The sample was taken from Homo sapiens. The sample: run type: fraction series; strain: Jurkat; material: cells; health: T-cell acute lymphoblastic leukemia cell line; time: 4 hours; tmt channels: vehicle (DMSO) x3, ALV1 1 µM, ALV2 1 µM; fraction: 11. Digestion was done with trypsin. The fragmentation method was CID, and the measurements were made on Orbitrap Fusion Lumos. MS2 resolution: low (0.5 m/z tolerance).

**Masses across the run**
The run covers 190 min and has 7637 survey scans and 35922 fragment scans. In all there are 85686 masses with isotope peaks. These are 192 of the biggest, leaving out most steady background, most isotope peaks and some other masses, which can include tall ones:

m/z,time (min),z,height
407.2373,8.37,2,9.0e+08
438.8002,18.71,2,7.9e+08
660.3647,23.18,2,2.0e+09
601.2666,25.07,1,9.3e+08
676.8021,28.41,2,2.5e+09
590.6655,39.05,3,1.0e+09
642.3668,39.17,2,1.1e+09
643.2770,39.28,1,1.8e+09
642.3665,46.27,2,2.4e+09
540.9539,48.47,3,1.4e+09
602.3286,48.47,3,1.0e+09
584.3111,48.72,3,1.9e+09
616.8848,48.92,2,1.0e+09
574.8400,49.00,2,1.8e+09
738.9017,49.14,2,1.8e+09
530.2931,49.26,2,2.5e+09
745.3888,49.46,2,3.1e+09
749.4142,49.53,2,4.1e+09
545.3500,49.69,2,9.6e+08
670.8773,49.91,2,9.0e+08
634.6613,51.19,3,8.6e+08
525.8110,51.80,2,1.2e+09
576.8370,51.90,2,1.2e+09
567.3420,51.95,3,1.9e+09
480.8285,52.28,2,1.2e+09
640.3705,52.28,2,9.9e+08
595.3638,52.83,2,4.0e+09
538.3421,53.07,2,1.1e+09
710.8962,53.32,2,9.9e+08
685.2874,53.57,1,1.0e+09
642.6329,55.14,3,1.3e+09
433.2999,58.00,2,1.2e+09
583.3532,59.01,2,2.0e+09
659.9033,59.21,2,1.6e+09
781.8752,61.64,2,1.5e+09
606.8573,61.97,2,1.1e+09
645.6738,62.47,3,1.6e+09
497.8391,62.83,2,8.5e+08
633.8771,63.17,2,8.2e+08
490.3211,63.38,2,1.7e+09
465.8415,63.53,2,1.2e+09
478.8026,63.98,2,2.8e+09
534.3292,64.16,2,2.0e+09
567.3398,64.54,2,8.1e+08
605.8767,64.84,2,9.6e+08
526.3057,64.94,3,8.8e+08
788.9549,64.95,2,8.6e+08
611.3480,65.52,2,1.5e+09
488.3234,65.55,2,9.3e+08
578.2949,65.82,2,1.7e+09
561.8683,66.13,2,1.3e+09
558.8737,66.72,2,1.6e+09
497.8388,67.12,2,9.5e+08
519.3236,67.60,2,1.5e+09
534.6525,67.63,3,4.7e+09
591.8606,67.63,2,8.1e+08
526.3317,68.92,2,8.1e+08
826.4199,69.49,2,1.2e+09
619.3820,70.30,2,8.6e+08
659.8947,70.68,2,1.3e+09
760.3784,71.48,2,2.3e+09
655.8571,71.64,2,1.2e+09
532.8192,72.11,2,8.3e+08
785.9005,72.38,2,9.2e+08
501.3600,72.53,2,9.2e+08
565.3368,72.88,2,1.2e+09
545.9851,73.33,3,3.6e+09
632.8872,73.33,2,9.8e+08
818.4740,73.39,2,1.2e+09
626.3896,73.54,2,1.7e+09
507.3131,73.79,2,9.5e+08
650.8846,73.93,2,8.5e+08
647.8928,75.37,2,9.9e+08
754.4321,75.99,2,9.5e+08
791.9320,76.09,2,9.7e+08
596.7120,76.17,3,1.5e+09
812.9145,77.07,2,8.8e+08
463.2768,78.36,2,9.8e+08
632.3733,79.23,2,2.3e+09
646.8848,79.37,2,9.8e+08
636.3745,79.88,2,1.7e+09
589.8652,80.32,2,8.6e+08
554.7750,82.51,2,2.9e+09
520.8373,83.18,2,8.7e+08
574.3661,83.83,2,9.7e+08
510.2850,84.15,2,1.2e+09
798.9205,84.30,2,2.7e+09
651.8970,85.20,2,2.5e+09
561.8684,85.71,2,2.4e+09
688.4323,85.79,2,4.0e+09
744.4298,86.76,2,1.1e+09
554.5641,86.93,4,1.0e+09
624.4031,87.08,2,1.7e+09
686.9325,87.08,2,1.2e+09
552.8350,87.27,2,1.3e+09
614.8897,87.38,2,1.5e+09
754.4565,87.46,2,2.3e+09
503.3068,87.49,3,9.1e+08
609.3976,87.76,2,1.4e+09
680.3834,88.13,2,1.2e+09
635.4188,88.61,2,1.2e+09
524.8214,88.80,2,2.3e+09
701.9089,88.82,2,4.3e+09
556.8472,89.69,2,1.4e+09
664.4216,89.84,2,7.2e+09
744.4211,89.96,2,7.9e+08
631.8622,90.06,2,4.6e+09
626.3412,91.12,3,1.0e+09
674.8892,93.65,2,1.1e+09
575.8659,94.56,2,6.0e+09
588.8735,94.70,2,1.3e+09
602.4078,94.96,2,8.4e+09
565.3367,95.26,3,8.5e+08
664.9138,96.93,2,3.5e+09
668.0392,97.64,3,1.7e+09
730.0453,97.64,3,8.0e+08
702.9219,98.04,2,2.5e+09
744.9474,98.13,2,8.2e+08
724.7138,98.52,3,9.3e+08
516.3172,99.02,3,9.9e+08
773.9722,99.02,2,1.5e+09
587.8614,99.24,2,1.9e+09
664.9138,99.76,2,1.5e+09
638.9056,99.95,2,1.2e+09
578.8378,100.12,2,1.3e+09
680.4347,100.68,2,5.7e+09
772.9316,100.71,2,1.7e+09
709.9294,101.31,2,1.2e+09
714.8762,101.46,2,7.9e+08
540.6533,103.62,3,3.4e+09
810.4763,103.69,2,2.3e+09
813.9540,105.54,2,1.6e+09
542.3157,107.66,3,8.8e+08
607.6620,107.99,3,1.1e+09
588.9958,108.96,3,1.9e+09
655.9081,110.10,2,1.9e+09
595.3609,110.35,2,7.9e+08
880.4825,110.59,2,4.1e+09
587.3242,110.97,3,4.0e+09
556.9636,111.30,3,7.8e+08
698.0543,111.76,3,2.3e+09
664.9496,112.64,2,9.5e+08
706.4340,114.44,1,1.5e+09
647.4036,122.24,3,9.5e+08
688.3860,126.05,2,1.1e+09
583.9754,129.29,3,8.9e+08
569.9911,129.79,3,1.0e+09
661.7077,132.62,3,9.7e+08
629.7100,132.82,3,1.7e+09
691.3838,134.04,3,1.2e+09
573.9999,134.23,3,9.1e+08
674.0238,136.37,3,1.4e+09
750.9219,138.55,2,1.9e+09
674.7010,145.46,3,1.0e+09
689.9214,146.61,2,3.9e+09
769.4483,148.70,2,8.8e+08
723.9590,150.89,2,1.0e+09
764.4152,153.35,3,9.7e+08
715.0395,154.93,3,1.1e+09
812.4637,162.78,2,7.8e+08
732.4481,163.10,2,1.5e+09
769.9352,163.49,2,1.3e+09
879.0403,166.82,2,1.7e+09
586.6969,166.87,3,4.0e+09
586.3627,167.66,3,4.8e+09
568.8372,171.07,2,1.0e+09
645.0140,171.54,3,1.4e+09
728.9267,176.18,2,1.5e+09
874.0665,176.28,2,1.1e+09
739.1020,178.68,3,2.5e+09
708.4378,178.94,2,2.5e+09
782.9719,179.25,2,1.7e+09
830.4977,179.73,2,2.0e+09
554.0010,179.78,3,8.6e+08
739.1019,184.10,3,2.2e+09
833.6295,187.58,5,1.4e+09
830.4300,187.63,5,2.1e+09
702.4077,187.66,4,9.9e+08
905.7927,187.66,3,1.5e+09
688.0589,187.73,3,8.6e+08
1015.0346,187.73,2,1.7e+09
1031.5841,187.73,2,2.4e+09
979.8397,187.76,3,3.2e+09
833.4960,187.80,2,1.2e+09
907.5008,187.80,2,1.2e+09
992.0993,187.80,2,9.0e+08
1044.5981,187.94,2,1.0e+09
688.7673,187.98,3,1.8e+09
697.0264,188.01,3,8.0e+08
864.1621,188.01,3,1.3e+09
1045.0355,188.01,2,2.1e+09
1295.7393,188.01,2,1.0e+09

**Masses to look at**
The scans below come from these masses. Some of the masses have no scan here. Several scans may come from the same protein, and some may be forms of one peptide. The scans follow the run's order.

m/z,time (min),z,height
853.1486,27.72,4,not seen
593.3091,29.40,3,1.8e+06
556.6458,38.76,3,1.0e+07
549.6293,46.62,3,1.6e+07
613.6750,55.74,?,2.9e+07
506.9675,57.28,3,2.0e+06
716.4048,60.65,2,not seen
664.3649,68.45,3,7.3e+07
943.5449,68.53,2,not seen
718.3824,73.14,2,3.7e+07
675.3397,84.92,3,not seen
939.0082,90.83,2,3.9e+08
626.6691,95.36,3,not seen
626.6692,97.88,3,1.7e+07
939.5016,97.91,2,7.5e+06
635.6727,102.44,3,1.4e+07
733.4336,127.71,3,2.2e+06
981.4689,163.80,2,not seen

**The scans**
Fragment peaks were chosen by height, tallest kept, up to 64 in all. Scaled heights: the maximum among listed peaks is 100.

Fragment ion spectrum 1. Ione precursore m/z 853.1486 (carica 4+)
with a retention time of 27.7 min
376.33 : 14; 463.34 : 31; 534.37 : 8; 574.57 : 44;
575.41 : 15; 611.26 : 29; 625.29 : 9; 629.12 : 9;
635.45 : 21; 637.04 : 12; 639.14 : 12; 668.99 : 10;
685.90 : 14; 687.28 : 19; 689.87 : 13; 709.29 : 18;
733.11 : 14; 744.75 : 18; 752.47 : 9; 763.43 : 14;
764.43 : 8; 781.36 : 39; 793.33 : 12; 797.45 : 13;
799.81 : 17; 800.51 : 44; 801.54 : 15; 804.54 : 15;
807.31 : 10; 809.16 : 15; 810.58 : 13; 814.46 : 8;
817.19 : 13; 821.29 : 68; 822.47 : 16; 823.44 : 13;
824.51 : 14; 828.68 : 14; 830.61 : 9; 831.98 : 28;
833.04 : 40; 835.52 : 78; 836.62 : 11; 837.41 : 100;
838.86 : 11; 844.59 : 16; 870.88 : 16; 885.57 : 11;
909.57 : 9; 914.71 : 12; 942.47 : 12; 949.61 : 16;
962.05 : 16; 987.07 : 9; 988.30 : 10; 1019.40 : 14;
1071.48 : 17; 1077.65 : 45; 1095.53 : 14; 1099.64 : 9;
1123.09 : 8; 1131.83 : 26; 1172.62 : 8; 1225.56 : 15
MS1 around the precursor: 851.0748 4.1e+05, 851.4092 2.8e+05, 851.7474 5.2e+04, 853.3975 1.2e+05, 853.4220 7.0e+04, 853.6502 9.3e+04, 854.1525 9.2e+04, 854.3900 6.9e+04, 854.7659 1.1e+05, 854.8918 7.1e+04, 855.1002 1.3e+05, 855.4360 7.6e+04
Matches:
1. (+229.16)-TDSGM(+15.99)HAM(+15.99)EDQESLENPGAPHNPEPTK(+229.16) (secure)
Identified fragments: 800.51: y5, 574.57: y3, 833.04: b21(3+), 611.26: b9(2+), 962.05: b15(2+), 809.16: y13(2+), 575.41: y3 13C, 801.54: y5 13C, 376.33: y1, 797.45: b12(2+), 914.71: y6, 668.99: b10(2+)

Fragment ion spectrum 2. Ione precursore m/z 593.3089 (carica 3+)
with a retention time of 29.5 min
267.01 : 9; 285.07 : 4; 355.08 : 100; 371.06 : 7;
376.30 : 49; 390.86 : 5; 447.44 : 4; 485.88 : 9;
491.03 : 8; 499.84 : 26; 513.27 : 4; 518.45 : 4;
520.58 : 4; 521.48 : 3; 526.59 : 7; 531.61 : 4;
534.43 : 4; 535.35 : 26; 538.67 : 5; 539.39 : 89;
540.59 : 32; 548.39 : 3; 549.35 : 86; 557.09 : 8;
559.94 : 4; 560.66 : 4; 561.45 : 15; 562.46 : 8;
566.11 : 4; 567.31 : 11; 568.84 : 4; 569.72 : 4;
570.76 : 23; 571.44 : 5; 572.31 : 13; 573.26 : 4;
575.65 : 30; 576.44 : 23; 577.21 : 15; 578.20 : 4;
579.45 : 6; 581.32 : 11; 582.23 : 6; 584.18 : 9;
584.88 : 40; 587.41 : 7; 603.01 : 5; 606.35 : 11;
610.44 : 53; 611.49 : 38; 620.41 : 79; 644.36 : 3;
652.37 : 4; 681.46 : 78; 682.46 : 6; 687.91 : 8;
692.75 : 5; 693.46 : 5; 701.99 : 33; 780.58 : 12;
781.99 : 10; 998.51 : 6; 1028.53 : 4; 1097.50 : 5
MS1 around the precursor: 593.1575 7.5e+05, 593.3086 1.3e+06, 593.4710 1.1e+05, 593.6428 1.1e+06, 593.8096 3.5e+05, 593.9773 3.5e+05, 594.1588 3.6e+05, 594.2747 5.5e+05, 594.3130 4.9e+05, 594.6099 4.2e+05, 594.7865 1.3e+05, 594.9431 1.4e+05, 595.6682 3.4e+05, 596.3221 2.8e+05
Matches:
1. TNEQM(+15.99)HQLVAAYK(+229.16) (secure)
Identified fragments: 539.39: y2, 549.35: b9(2+), 620.41: b11(2+) or b5, 681.46: y4, 610.44: y3, 376.30: y1, 584.88: b10(2+), 701.99: b12(2+), 540.59: y2 13C, 499.84: b8(2+), 780.58: y5, 781.99: y11(2+), 491.03: b8-H2O(2+), 682.46: y4 13C, 998.51: b8, 390.86: y5(2+), 1097.50: b9, 447.44: y6(2+)

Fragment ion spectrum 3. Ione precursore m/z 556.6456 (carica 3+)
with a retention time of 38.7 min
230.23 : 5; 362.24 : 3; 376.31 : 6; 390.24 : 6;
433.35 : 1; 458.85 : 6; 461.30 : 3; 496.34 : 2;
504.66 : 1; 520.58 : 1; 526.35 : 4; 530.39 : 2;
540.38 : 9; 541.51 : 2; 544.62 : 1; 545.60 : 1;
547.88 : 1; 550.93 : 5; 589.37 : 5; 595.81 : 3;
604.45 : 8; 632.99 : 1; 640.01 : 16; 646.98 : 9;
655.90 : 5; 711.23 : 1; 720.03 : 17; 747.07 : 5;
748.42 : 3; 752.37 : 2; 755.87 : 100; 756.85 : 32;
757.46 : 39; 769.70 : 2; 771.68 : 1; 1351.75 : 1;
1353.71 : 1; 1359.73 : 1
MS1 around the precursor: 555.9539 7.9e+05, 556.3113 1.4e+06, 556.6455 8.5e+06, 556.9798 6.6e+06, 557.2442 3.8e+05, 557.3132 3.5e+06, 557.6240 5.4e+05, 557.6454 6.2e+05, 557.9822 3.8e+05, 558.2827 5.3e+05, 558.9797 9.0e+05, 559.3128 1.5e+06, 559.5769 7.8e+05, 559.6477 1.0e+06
Matches:
1. (+229.16)-C(+57.02)ASGFLLAADGK(+229.16) (secure)
Identified fragments: 640.01: y11(2+), 646.98: b11(2+), 604.45: y10(2+), 458.85: y7(2+), 376.31: y1, 390.24: b1, 550.93: prec-H2O(3+), 461.30: b2, 362.24: a1, 752.37: b5

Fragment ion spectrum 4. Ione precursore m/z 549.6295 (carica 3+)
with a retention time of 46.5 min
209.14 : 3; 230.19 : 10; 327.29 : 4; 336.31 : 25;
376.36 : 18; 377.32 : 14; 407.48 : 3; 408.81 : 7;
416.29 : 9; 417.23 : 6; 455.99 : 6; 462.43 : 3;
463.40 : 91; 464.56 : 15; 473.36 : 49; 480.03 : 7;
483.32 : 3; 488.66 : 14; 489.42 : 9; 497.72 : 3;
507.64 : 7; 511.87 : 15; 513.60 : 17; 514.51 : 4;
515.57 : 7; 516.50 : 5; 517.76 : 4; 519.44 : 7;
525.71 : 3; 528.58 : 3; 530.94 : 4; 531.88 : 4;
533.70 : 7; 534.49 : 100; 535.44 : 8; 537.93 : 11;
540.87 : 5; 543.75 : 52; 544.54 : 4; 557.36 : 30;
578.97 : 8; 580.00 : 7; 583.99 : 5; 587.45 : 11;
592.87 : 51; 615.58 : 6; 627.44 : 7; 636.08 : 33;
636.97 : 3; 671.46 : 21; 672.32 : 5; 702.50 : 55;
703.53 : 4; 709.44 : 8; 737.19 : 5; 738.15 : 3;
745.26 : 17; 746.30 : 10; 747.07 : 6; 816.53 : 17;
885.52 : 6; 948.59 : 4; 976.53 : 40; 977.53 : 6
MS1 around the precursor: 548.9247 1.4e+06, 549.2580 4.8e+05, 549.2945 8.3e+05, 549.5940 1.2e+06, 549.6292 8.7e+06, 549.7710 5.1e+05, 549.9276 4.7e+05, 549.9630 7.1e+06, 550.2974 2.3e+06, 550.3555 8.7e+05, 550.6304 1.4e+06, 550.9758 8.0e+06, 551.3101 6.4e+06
Matches:
1. (+229.16)-FPLDNC(+57.02)HASK(+229.16) (secure)
Identified fragments: 534.49: y3, 463.40: y2, 702.50: b4, 543.75: prec-H2O(3+), 592.87: b8(2+), 473.36: y6(2+), 976.53: b6, 636.08: y9(2+), 557.36: b7(2+), 336.31: y4(2+), 671.46: y4, 376.36: y1, 816.53: b5, 464.56: y2 13C, 488.66: b6(2+), 587.45: b3 or y8(2+), 416.29: y5(2+), 535.44: y3 13C, 408.81: b5(2+), 977.53: b6 13C, 672.32: y4 13C, 703.53: b4 13C, 530.94: y7(2+)

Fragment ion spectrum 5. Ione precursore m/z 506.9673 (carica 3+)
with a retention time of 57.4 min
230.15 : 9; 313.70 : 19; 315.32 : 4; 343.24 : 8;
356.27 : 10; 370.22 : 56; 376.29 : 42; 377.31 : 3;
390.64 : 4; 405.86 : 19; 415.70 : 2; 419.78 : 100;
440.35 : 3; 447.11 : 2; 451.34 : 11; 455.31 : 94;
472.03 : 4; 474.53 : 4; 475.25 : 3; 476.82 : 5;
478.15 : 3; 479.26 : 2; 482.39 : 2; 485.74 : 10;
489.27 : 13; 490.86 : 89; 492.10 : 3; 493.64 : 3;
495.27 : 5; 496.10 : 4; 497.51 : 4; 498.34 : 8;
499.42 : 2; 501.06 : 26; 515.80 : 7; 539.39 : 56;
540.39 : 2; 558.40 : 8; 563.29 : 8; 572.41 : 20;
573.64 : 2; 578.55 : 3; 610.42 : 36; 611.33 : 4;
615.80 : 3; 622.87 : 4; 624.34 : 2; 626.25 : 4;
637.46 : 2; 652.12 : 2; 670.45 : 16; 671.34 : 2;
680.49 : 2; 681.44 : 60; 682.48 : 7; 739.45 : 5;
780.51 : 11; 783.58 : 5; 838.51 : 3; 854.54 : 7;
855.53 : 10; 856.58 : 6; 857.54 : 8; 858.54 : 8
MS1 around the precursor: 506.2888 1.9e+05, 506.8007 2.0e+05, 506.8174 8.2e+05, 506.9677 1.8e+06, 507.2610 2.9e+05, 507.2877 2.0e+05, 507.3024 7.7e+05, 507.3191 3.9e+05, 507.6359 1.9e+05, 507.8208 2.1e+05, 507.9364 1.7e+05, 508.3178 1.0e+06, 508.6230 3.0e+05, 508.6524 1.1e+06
Against scan 2, the neutral mass is about 259.02 Da lighter. Recurring here: that scan's y1, y2, y3, y4 and y5. Moved by the same mass, divided by the ion's charge: that scan's b8 to 739.45 (b4 here), b8(2+) to 370.22 (b4(2+) here), b9 to 838.51 (b5 here), b9(2+) to 419.78 (b5(2+) here), b10(2+) to 455.31 (b6(2+) here).
Matches:
1. (+229.16)-MHQLVAAYK(+229.16) (secure)
Identified fragments: 419.78: b5(2+), 455.31: b6(2+), 490.86: b7(2+), 681.44: y4, 370.22: b4(2+), 539.39: y2, 376.29: y1, 610.42: y3, 501.06: prec-H2O(3+), 572.41: b8(2+), 313.70: b3(2+), 780.51: y5, 498.34: b2, 682.48: y4 13C, 739.45: b4, 611.33: y3 13C, 838.51: b5, 377.31: y1 13C, 499.42: b2 13C, 540.39: y2 13C

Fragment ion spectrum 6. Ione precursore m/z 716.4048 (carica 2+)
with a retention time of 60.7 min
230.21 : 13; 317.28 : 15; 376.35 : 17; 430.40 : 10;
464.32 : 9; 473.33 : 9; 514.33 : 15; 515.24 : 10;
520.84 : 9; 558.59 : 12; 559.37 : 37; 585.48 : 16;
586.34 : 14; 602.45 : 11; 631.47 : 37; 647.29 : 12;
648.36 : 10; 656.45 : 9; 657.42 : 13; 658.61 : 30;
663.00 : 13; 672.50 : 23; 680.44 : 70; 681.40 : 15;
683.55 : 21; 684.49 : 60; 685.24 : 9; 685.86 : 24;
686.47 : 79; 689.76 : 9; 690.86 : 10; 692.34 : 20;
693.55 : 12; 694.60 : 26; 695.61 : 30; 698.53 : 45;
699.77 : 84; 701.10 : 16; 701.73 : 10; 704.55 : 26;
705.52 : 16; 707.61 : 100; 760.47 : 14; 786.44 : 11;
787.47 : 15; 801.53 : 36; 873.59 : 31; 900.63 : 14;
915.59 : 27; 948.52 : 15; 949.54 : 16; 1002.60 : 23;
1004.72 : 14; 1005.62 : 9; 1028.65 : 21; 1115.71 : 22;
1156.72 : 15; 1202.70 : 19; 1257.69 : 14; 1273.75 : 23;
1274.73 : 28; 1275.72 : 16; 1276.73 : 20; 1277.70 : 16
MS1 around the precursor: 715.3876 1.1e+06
Matches:
1. (+229.16)-SIEIENLQTR (secure)
Identified fragments: 707.61: prec-H2O(2+), 559.37: b3, 631.47: y5, 801.53: b5, 873.59: y7, 915.59: b6, 1002.60: y8, 672.50: b4, 1115.71: y9, 1028.65: b7, 317.28: b1, 1156.72: b8, 760.47: y6, 1257.69: b9, 558.59: y9(2+), 430.40: b2

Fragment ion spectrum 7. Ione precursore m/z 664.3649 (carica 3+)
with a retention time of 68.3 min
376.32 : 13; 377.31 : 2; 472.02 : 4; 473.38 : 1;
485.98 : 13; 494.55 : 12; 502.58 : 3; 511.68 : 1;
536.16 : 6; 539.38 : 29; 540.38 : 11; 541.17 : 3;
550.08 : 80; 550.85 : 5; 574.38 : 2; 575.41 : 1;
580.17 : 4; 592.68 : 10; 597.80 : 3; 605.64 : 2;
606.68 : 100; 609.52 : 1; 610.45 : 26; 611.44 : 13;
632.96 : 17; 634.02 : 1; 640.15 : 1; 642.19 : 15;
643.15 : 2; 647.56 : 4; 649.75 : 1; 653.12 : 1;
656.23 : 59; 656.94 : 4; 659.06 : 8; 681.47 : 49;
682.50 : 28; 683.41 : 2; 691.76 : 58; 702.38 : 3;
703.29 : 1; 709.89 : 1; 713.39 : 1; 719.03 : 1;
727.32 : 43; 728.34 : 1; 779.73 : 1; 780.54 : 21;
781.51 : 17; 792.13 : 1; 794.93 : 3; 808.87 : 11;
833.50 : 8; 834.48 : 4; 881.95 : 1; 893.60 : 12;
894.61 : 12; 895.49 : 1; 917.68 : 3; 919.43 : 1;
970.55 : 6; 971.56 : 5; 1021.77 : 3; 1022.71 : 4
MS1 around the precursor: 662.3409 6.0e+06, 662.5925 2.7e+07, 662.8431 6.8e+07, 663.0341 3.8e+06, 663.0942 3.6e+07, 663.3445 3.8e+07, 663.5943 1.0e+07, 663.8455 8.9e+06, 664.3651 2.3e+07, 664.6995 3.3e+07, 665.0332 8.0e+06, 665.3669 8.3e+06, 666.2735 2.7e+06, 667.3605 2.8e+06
Against scan 2, the neutral mass is about 213.17 Da heavier. Shared peaks include scan 2's y1, y2, y3, y4 and y5. Shifted by that mass, divided by the ion's charge: that scan's b8(2+) to 606.68, b9(2+) to 656.23, b10(2+) to 691.76, b12(2+) to 808.87.
Matches:
1. (+229.16)-TNEQMHQLVAAYK(+229.16) (secure)
Identified fragments: 606.68: b8(2+), 550.08: b7(2+), 656.23: b9(2+), 691.76: b10(2+), 681.47: y4, 727.32: b11(2+), 539.38: y2, 682.50: y4 13C, 610.45: y3, 780.54: y5, 485.98: b6(2+), 376.32: y1, 611.44: y3 13C, 893.60: y6, 540.38: y2 13C, 808.87: b12(2+), 833.50: b5, 970.55: b6, 834.48: b5 13C, 580.17: y8(2+), 1021.77: y7, 702.38: b4, 377.31: y1 13C, 703.29: b4 13C

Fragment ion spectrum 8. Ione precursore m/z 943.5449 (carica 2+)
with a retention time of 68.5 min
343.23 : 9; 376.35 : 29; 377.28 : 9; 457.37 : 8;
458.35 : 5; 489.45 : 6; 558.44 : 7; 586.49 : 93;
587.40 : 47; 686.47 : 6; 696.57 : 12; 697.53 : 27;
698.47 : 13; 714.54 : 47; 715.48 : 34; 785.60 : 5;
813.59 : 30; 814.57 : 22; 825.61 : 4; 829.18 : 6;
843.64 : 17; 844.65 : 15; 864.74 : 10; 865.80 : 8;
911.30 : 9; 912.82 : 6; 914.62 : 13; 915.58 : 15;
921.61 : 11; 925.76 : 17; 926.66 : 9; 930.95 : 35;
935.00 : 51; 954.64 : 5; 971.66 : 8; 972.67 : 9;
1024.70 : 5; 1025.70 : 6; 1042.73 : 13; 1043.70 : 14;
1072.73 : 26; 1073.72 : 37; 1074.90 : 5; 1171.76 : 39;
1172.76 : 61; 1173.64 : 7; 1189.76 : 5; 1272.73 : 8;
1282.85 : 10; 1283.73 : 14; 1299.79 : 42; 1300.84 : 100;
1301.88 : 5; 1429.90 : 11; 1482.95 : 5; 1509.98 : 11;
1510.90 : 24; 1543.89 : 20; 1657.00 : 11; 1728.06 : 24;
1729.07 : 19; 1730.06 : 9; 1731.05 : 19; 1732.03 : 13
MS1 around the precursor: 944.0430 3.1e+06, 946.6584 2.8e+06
Matches:
1. (+229.16)-LN(+0.98)EQVTQEQPLK(+229.16) (probable)
Identified fragments: 1300.84: b9, 586.49: y3, 1172.76: b8, 935.00: prec-H2O(2+), 714.54: y4, 1299.79: y9, 1171.76: y8, 376.35: y1, 697.53: y4-NH3 or b4-H2O, 1072.73: y7, 1510.90: b11, 814.57: b5, 1543.89: y11, 843.64: y5, 915.58: b6, 1043.70: b7, 1283.73: b9-NH3, 696.57: y4-H2O, 1282.85: y9-NH3 or b9-H2O, 343.23: b1, 377.28: y1 13C, 971.66: y6, 1272.73: a9, 1173.64: b8 13C, 489.45: y2, 1025.70: b7-H2O, 1301.88: b9 13C, 458.35: b2, 1482.95: a11, 954.64: y6-NH3, 825.61: y5-H2O

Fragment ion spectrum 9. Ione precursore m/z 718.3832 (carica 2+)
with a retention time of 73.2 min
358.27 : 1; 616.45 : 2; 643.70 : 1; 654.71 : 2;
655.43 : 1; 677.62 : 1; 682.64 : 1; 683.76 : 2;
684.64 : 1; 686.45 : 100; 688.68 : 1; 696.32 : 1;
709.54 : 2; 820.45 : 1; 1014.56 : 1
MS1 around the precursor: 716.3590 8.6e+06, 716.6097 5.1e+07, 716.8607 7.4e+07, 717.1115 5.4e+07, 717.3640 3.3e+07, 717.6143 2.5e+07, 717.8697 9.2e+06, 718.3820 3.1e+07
Matches:
1. (+229.16)-QM(+15.99)WELSAVAR (uncertain)
Identified fragments: 709.54: prec-H2O(2+)

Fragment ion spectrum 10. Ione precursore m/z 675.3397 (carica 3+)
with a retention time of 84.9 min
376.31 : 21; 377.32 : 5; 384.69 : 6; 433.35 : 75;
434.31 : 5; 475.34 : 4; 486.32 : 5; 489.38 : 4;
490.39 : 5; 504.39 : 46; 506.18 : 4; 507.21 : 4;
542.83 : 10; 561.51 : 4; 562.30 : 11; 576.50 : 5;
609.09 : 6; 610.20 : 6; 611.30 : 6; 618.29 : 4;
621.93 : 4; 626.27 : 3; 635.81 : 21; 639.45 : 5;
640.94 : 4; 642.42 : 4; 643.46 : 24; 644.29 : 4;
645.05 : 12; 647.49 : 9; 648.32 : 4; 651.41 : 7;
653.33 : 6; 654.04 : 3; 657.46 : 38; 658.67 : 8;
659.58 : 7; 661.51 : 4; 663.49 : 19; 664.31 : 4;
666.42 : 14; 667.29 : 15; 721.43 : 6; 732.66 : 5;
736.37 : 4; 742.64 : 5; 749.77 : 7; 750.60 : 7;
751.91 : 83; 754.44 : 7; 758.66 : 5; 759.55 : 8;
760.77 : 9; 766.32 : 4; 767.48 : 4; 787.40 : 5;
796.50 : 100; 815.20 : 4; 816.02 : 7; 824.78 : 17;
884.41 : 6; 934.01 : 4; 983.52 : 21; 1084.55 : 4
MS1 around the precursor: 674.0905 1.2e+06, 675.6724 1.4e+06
Matches:
1. (+229.16)-N(+0.98)NDFYVTGESYAGK(+229.16) (uncertain)
2. (+229.16)-NN(+0.98)DFYVTGESYAGK(+229.16) (uncertain)
The fragments leave the site open.
Identified fragments (best match): 796.50: b12(2+), 751.91: b11-H2O(2+), 433.35: y2, 504.39: y3, 643.46: y10-H2O(2+), 983.52: b6, 635.81: b9(2+), 376.31: y1, 824.78: b13(2+), 667.29: y4, 542.83: b7(2+), 760.77: b11(2+), 754.44: y5, 884.41: b5, 721.43: b4, 377.32: y1 13C, 434.31: y2 13C, 486.32: y3-H2O, 1084.55: b7

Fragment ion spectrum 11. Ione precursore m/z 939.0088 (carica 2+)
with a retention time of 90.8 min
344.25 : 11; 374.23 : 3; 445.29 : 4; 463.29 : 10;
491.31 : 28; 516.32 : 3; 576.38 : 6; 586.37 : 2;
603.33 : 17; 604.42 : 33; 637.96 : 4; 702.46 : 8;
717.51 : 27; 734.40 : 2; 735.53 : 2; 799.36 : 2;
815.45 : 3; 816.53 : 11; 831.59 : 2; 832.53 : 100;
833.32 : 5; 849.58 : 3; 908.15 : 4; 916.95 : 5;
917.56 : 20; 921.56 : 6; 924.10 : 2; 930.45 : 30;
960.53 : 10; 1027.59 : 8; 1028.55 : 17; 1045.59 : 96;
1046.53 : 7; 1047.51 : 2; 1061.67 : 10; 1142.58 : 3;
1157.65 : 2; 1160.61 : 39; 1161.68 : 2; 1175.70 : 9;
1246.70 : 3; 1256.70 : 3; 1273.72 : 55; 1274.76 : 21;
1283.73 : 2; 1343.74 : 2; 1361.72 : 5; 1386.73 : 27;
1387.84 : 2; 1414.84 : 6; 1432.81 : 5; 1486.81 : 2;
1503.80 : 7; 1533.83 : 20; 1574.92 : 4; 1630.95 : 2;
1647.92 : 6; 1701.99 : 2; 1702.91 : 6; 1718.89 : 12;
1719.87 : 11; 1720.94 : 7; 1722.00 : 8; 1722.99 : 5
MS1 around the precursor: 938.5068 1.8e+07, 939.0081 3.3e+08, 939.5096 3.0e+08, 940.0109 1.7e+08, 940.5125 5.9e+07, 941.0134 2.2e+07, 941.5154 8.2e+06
Matches:
1. (+229.16)-NFILDQTNVSAAAQR (secure)
Identified fragments: 832.53: b5, 1045.59: y10, 1273.72: y12, 1160.61: y11, 604.42: b3, 491.31: b2, 717.51: b4, 1386.73: y13, 1274.76: b9, 917.56: y9, 1533.83: y14, 1028.55: y10-NH3, 603.33: y6, 816.53: y8, 344.25: b1, 463.29: a2, 960.53: b6, 1061.67: b7, 1175.70: b8, 1027.59: y10-H2O, 702.46: y7, 1503.80: b12, 1046.53: y10 13C, 1702.91: b14, 576.38: a3, 1414.84: b11-H2O, 1361.72: b10, 1432.81: b11, 445.29: y4, 1574.92: b13, 1246.70: a9, 516.32: y5, 815.45: b5-NH3, 1142.58: y11-H2O, 374.23: y3, 1387.84: y13 13C, 1161.68: y11 13C, 1343.74: b10-H2O, 1486.81: b12-NH3, 1157.65: b8-H2O

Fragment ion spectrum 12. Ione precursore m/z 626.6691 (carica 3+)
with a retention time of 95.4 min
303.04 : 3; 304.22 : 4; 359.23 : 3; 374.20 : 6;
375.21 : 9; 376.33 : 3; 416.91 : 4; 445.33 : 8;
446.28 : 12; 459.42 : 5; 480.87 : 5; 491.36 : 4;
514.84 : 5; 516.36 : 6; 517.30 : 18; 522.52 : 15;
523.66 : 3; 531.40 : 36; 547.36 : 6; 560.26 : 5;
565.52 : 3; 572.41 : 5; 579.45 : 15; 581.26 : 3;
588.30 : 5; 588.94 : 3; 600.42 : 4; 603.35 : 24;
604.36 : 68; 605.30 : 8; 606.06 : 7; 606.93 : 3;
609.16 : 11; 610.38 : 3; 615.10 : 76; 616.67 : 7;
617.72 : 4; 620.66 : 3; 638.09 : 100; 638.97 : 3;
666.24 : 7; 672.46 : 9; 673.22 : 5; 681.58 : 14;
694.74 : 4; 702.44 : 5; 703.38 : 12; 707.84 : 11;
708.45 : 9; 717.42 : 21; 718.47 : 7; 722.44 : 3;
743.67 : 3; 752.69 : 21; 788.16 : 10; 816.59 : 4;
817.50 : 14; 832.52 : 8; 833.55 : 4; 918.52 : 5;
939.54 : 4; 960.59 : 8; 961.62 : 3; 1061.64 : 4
Compared with scan 11, the neutral mass is about 0.98 Da heavier. Shared peaks include scan 11's b5, b6, b7, y3, y4, y5, y6 and y7.
Matches:
1. (+229.16)-NFILDQTN(+0.98)VSAAAQR (favoured)
2. (+229.16)-NFILDQTNVSAAAQ(+0.98)R (outside chance)
The fragments leave the site open.
Identified fragments (best match): 638.09: y12(2+), 604.36: b3, 531.40: b7(2+), 603.35: y6, 717.42: b4 or b11(2+), 522.52: b7-H2O(2+), 817.50: y8, 708.45: b11-H2O(2+), 960.59: b6, 445.33: y4, 605.30: b3 13C, 832.52: b5, 516.36: y5, 374.20: y3, 702.44: y7, 918.52: y9, 1061.64: b7, 491.36: b2, 833.55: b5 13C, 588.94: b8(2+), 961.62: b6 13C

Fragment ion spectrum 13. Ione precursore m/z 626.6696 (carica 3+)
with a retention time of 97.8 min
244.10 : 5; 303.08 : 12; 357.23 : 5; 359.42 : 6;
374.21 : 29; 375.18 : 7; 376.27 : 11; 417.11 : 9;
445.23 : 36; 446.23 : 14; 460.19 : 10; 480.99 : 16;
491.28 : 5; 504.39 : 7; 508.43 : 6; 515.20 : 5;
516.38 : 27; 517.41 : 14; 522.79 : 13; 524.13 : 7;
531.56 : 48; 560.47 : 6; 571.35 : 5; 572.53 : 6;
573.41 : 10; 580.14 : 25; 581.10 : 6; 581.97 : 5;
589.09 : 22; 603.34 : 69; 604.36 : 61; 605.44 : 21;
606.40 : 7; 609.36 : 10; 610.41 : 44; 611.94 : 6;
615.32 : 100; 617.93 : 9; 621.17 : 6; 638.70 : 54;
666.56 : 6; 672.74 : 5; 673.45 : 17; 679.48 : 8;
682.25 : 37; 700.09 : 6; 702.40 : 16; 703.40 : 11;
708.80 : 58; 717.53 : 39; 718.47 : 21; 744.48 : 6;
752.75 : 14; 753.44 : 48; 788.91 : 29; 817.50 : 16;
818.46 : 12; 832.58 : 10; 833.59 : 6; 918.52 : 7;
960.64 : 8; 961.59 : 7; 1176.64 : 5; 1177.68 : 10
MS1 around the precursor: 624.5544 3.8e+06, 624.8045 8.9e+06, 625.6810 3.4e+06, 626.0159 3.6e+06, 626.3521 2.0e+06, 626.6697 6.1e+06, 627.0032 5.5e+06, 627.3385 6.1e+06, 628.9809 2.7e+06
Compared with scan 11, this peptide measures about 0.98 Da heavier. Recurring here: that scan's b2, b5, b6, y3, y4, y5, y6 and y7.
Matches:
1. (+229.16)-NFILDQTN(+0.98)VSAAAQR (probable)
2. (+229.16)-N(+0.98)FILDQTNVSAAAQR (outside chance)
The fragments leave the site open.
Identified fragments (best match): 603.34: y6, 638.70: b9(2+), 531.56: b7(2+), 717.53: b11(2+) or b4, 682.25: b10(2+), 445.23: y4, 374.21: y3, 788.91: b13(2+), 516.38: y5, 589.09: b8(2+), 817.50: y8, 702.40: y7, 480.99: b6(2+), 752.75: b12(2+), 446.23: y4 13C, 522.79: b7-H2O(2+) or b7-NH3(2+), 303.08: y2, 460.19: y9(2+), 832.58: b5, 960.64: b6, 375.18: y3 13C, 918.52: y9, 833.59: b5 13C, 357.23: y3-NH3, 1176.64: b8, 491.28: b2

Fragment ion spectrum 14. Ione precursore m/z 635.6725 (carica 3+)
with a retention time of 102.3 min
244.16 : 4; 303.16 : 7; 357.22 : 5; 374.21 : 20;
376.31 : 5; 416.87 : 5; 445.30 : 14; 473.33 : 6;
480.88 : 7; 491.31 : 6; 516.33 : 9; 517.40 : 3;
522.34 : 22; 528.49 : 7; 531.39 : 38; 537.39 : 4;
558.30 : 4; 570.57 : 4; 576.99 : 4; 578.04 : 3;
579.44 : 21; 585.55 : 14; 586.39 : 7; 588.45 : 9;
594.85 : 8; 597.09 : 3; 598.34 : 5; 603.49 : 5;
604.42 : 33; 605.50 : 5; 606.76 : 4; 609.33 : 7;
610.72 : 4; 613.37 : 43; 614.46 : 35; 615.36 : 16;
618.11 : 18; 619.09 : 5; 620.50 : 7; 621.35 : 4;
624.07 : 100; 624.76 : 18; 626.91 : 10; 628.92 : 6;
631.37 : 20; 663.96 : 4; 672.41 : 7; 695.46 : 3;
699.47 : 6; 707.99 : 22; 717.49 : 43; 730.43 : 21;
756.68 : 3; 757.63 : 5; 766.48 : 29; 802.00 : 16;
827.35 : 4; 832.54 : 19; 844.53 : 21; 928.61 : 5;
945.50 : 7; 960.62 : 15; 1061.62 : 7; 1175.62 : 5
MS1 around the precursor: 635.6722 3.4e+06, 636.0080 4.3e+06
Relative to scan 11, the neutral mass is about 27.99 Da heavier. The peaks in common include scan 11's b4, b5, b6, b7, b8, y3, y4 and y5. Moved by the same mass: that scan's y6 to 631.37, y7 to 730.43, y8 to 844.53, y9 to 945.50.
Matches:
1. (+229.16)-NFILDQTNVS(+27.99)AAAQR (probable)
Identified fragments: 717.49: b4, 613.37: y6-H2O, 531.39: b7(2+), 604.42: b3, 766.48: b12(2+), 707.99: y13(2+), 522.34: b7-H2O(2+), 579.44: b8-H2O(2+), 844.53: y8, 730.43: y7, 631.37: y6, 374.21: y3, 832.54: b5, 802.00: b13(2+), 960.62: b6, 445.30: y4, 588.45: b8(2+), 516.33: y5, 594.85: y11(2+), 945.50: y9, 1061.62: b7, 303.16: y2, 491.31: b2, 628.92: b9-H2O(2+), 1175.62: b8, 605.50: b3 13C, 537.39: y10(2+), 695.46: b10(2+), 517.40: y5 13C

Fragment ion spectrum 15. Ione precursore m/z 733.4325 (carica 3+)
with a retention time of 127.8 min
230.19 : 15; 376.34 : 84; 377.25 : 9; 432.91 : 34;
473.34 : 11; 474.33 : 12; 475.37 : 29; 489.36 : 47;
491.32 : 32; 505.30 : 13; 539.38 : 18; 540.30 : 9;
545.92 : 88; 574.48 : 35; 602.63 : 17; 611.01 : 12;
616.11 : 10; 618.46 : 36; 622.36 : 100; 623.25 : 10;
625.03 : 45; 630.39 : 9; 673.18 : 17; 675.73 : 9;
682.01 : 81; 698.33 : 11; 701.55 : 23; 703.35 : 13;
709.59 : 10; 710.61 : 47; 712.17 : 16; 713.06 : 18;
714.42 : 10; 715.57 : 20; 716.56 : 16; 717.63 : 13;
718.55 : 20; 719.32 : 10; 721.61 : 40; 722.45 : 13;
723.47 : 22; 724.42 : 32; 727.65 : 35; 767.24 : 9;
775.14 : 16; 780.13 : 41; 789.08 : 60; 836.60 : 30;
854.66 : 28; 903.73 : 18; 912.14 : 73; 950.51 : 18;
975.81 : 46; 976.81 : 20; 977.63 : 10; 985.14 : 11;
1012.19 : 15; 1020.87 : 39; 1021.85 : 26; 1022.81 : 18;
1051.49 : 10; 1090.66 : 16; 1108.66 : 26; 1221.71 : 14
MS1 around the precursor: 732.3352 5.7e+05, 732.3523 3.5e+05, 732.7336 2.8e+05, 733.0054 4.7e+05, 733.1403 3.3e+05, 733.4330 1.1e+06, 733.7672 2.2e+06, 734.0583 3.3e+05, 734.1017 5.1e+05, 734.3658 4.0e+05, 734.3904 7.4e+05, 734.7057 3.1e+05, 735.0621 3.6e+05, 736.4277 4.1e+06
Matches:
1. (+229.16)-K(+229.16)YNILGTNTIMDK(+229.16) (secure)
Identified fragments: 622.36: y3, 545.92: b5(2+), 376.34: y1, 682.01: b8(2+), 912.14: b12(2+), 789.08: b10(2+), 489.36: b4(2+), 625.03: b7(2+), 780.13: b10-H2O(2+), 574.48: b6(2+), 727.65: prec-H2O(3+), 432.91: b3(2+), 491.32: y2, 836.60: y5 or a3, 854.66: b11(2+), 1108.66: y8, 723.47: b9-H2O(2+), 950.51: y6, 673.18: b8-H2O(2+), 1090.66: b5 or y8-H2O, 1221.71: y9, 474.33: y2-NH3, 473.34: y2-H2O, 623.25: y3 13C, 616.11: b7-H2O(2+), 1051.49: y7, 377.25: y1 13C

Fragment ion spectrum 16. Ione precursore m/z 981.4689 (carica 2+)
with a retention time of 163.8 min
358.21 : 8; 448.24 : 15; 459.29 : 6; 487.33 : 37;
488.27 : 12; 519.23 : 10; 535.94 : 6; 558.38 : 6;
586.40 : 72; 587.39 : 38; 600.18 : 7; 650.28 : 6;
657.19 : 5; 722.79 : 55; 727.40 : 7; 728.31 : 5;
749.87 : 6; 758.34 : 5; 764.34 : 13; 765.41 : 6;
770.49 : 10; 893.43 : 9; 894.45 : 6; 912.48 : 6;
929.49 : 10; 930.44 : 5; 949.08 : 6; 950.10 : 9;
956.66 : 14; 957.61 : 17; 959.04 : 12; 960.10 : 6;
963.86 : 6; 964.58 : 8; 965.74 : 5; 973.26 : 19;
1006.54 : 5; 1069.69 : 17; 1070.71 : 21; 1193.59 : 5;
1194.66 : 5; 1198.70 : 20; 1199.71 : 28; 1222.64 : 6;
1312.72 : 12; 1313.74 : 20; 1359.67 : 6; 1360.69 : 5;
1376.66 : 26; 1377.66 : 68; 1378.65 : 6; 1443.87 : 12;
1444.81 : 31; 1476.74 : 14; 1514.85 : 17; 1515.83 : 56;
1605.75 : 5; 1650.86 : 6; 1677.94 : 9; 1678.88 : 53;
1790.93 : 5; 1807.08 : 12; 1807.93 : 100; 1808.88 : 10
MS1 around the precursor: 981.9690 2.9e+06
Matches:
1. (+229.16)-QEVPSWLENMAYEH (secure)
Identified fragments: 586.40: b3, 487.33: b2, 1376.66: y11, 1198.70: b8, 1069.69: b7, 1514.85: b11, 448.24: y3, 956.66: b6, 764.34: y6, 1807.08: b13, 488.27: b2 13C, 1443.87: b10, 1312.72: b9, 519.23: y4, 770.49: b5, 1677.94: b12, 893.43: y7, 358.21: b1, 459.29: a2, 650.28: y5, 558.38: a3, 765.41: y6 13C, 894.45: y7 13C, 1359.67: y11-NH3, 1006.54: y8, 1360.69: y11-NH3 13C

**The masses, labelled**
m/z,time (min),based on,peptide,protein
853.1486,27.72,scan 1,(+229.16)-TDSGM(+15.99)HAM(+15.99)EDQESLENPGAPHNPEPTK(+229.16),SSH2
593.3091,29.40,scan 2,TNEQM(+15.99)HQLVAAYK(+229.16),ANXA6
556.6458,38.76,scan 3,(+229.16)-C(+57.02)ASGFLLAADGK(+229.16),FBLN2
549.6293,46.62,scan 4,(+229.16)-FPLDNC(+57.02)HASK(+229.16),SSH2
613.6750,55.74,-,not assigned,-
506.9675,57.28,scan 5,(+229.16)-MHQLVAAYK(+229.16),ANXA6
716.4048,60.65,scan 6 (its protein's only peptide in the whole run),(+229.16)-SIEIENLQTR,RAB11FIP3 (rests on one peptide)
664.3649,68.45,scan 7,(+229.16)-TNEQMHQLVAAYK(+229.16),ANXA6
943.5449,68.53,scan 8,(+229.16)-LN(+0.98)EQVTQEQPLK(+229.16),PDCD11
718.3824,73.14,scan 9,(+229.16)-QM(+15.99)WELSAVAR (uncertain),"ANXA6, if the peptide is right"
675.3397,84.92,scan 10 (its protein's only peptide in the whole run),(+229.16)-N(+0.98)NDFYVTGESYAGK(+229.16) (site uncertain),CPVL (rests on one peptide)
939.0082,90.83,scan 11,(+229.16)-NFILDQTNVSAAAQR,HNRNPU
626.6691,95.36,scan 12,(+229.16)-NFILDQTN(+0.98)VSAAAQR (site uncertain),HNRNPU
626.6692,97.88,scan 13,(+229.16)-NFILDQTN(+0.98)VSAAAQR (site uncertain),HNRNPU
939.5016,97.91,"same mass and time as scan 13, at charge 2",(+229.16)-NFILDQTN(+0.98)VSAAAQR (site uncertain),HNRNPU
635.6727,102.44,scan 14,(+229.16)-NFILDQTNVS(+27.99)AAAQR,HNRNPU
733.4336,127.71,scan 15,(+229.16)-K(+229.16)YNILGTNTIMDK(+229.16),HNRNPU
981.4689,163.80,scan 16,(+229.16)-QEVPSWLENMAYEH,DDX3X (or a close relative)

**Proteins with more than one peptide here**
- Scans 1 and 4: 2 peptides of Protein phosphatase Slingshot homolog 2 (SSH2, Q76I76). These scans cover residues 565-574 and 1295-1321 of its 1423 residues.
- Scans 2, 5 and 7: 2 peptides of Annexin A6 (ANXA6, P08133). These scans cover residues 123-135 of its 673 residues. Scan 9 may belong here too.
- Scans 11, 12, 13, 14 and 15: 2 peptides of Heterogeneous nuclear ribonucleoprotein U (HNRNPU, Q00839). These scans cover residues 524-536 and 576-590 of its 825 residues.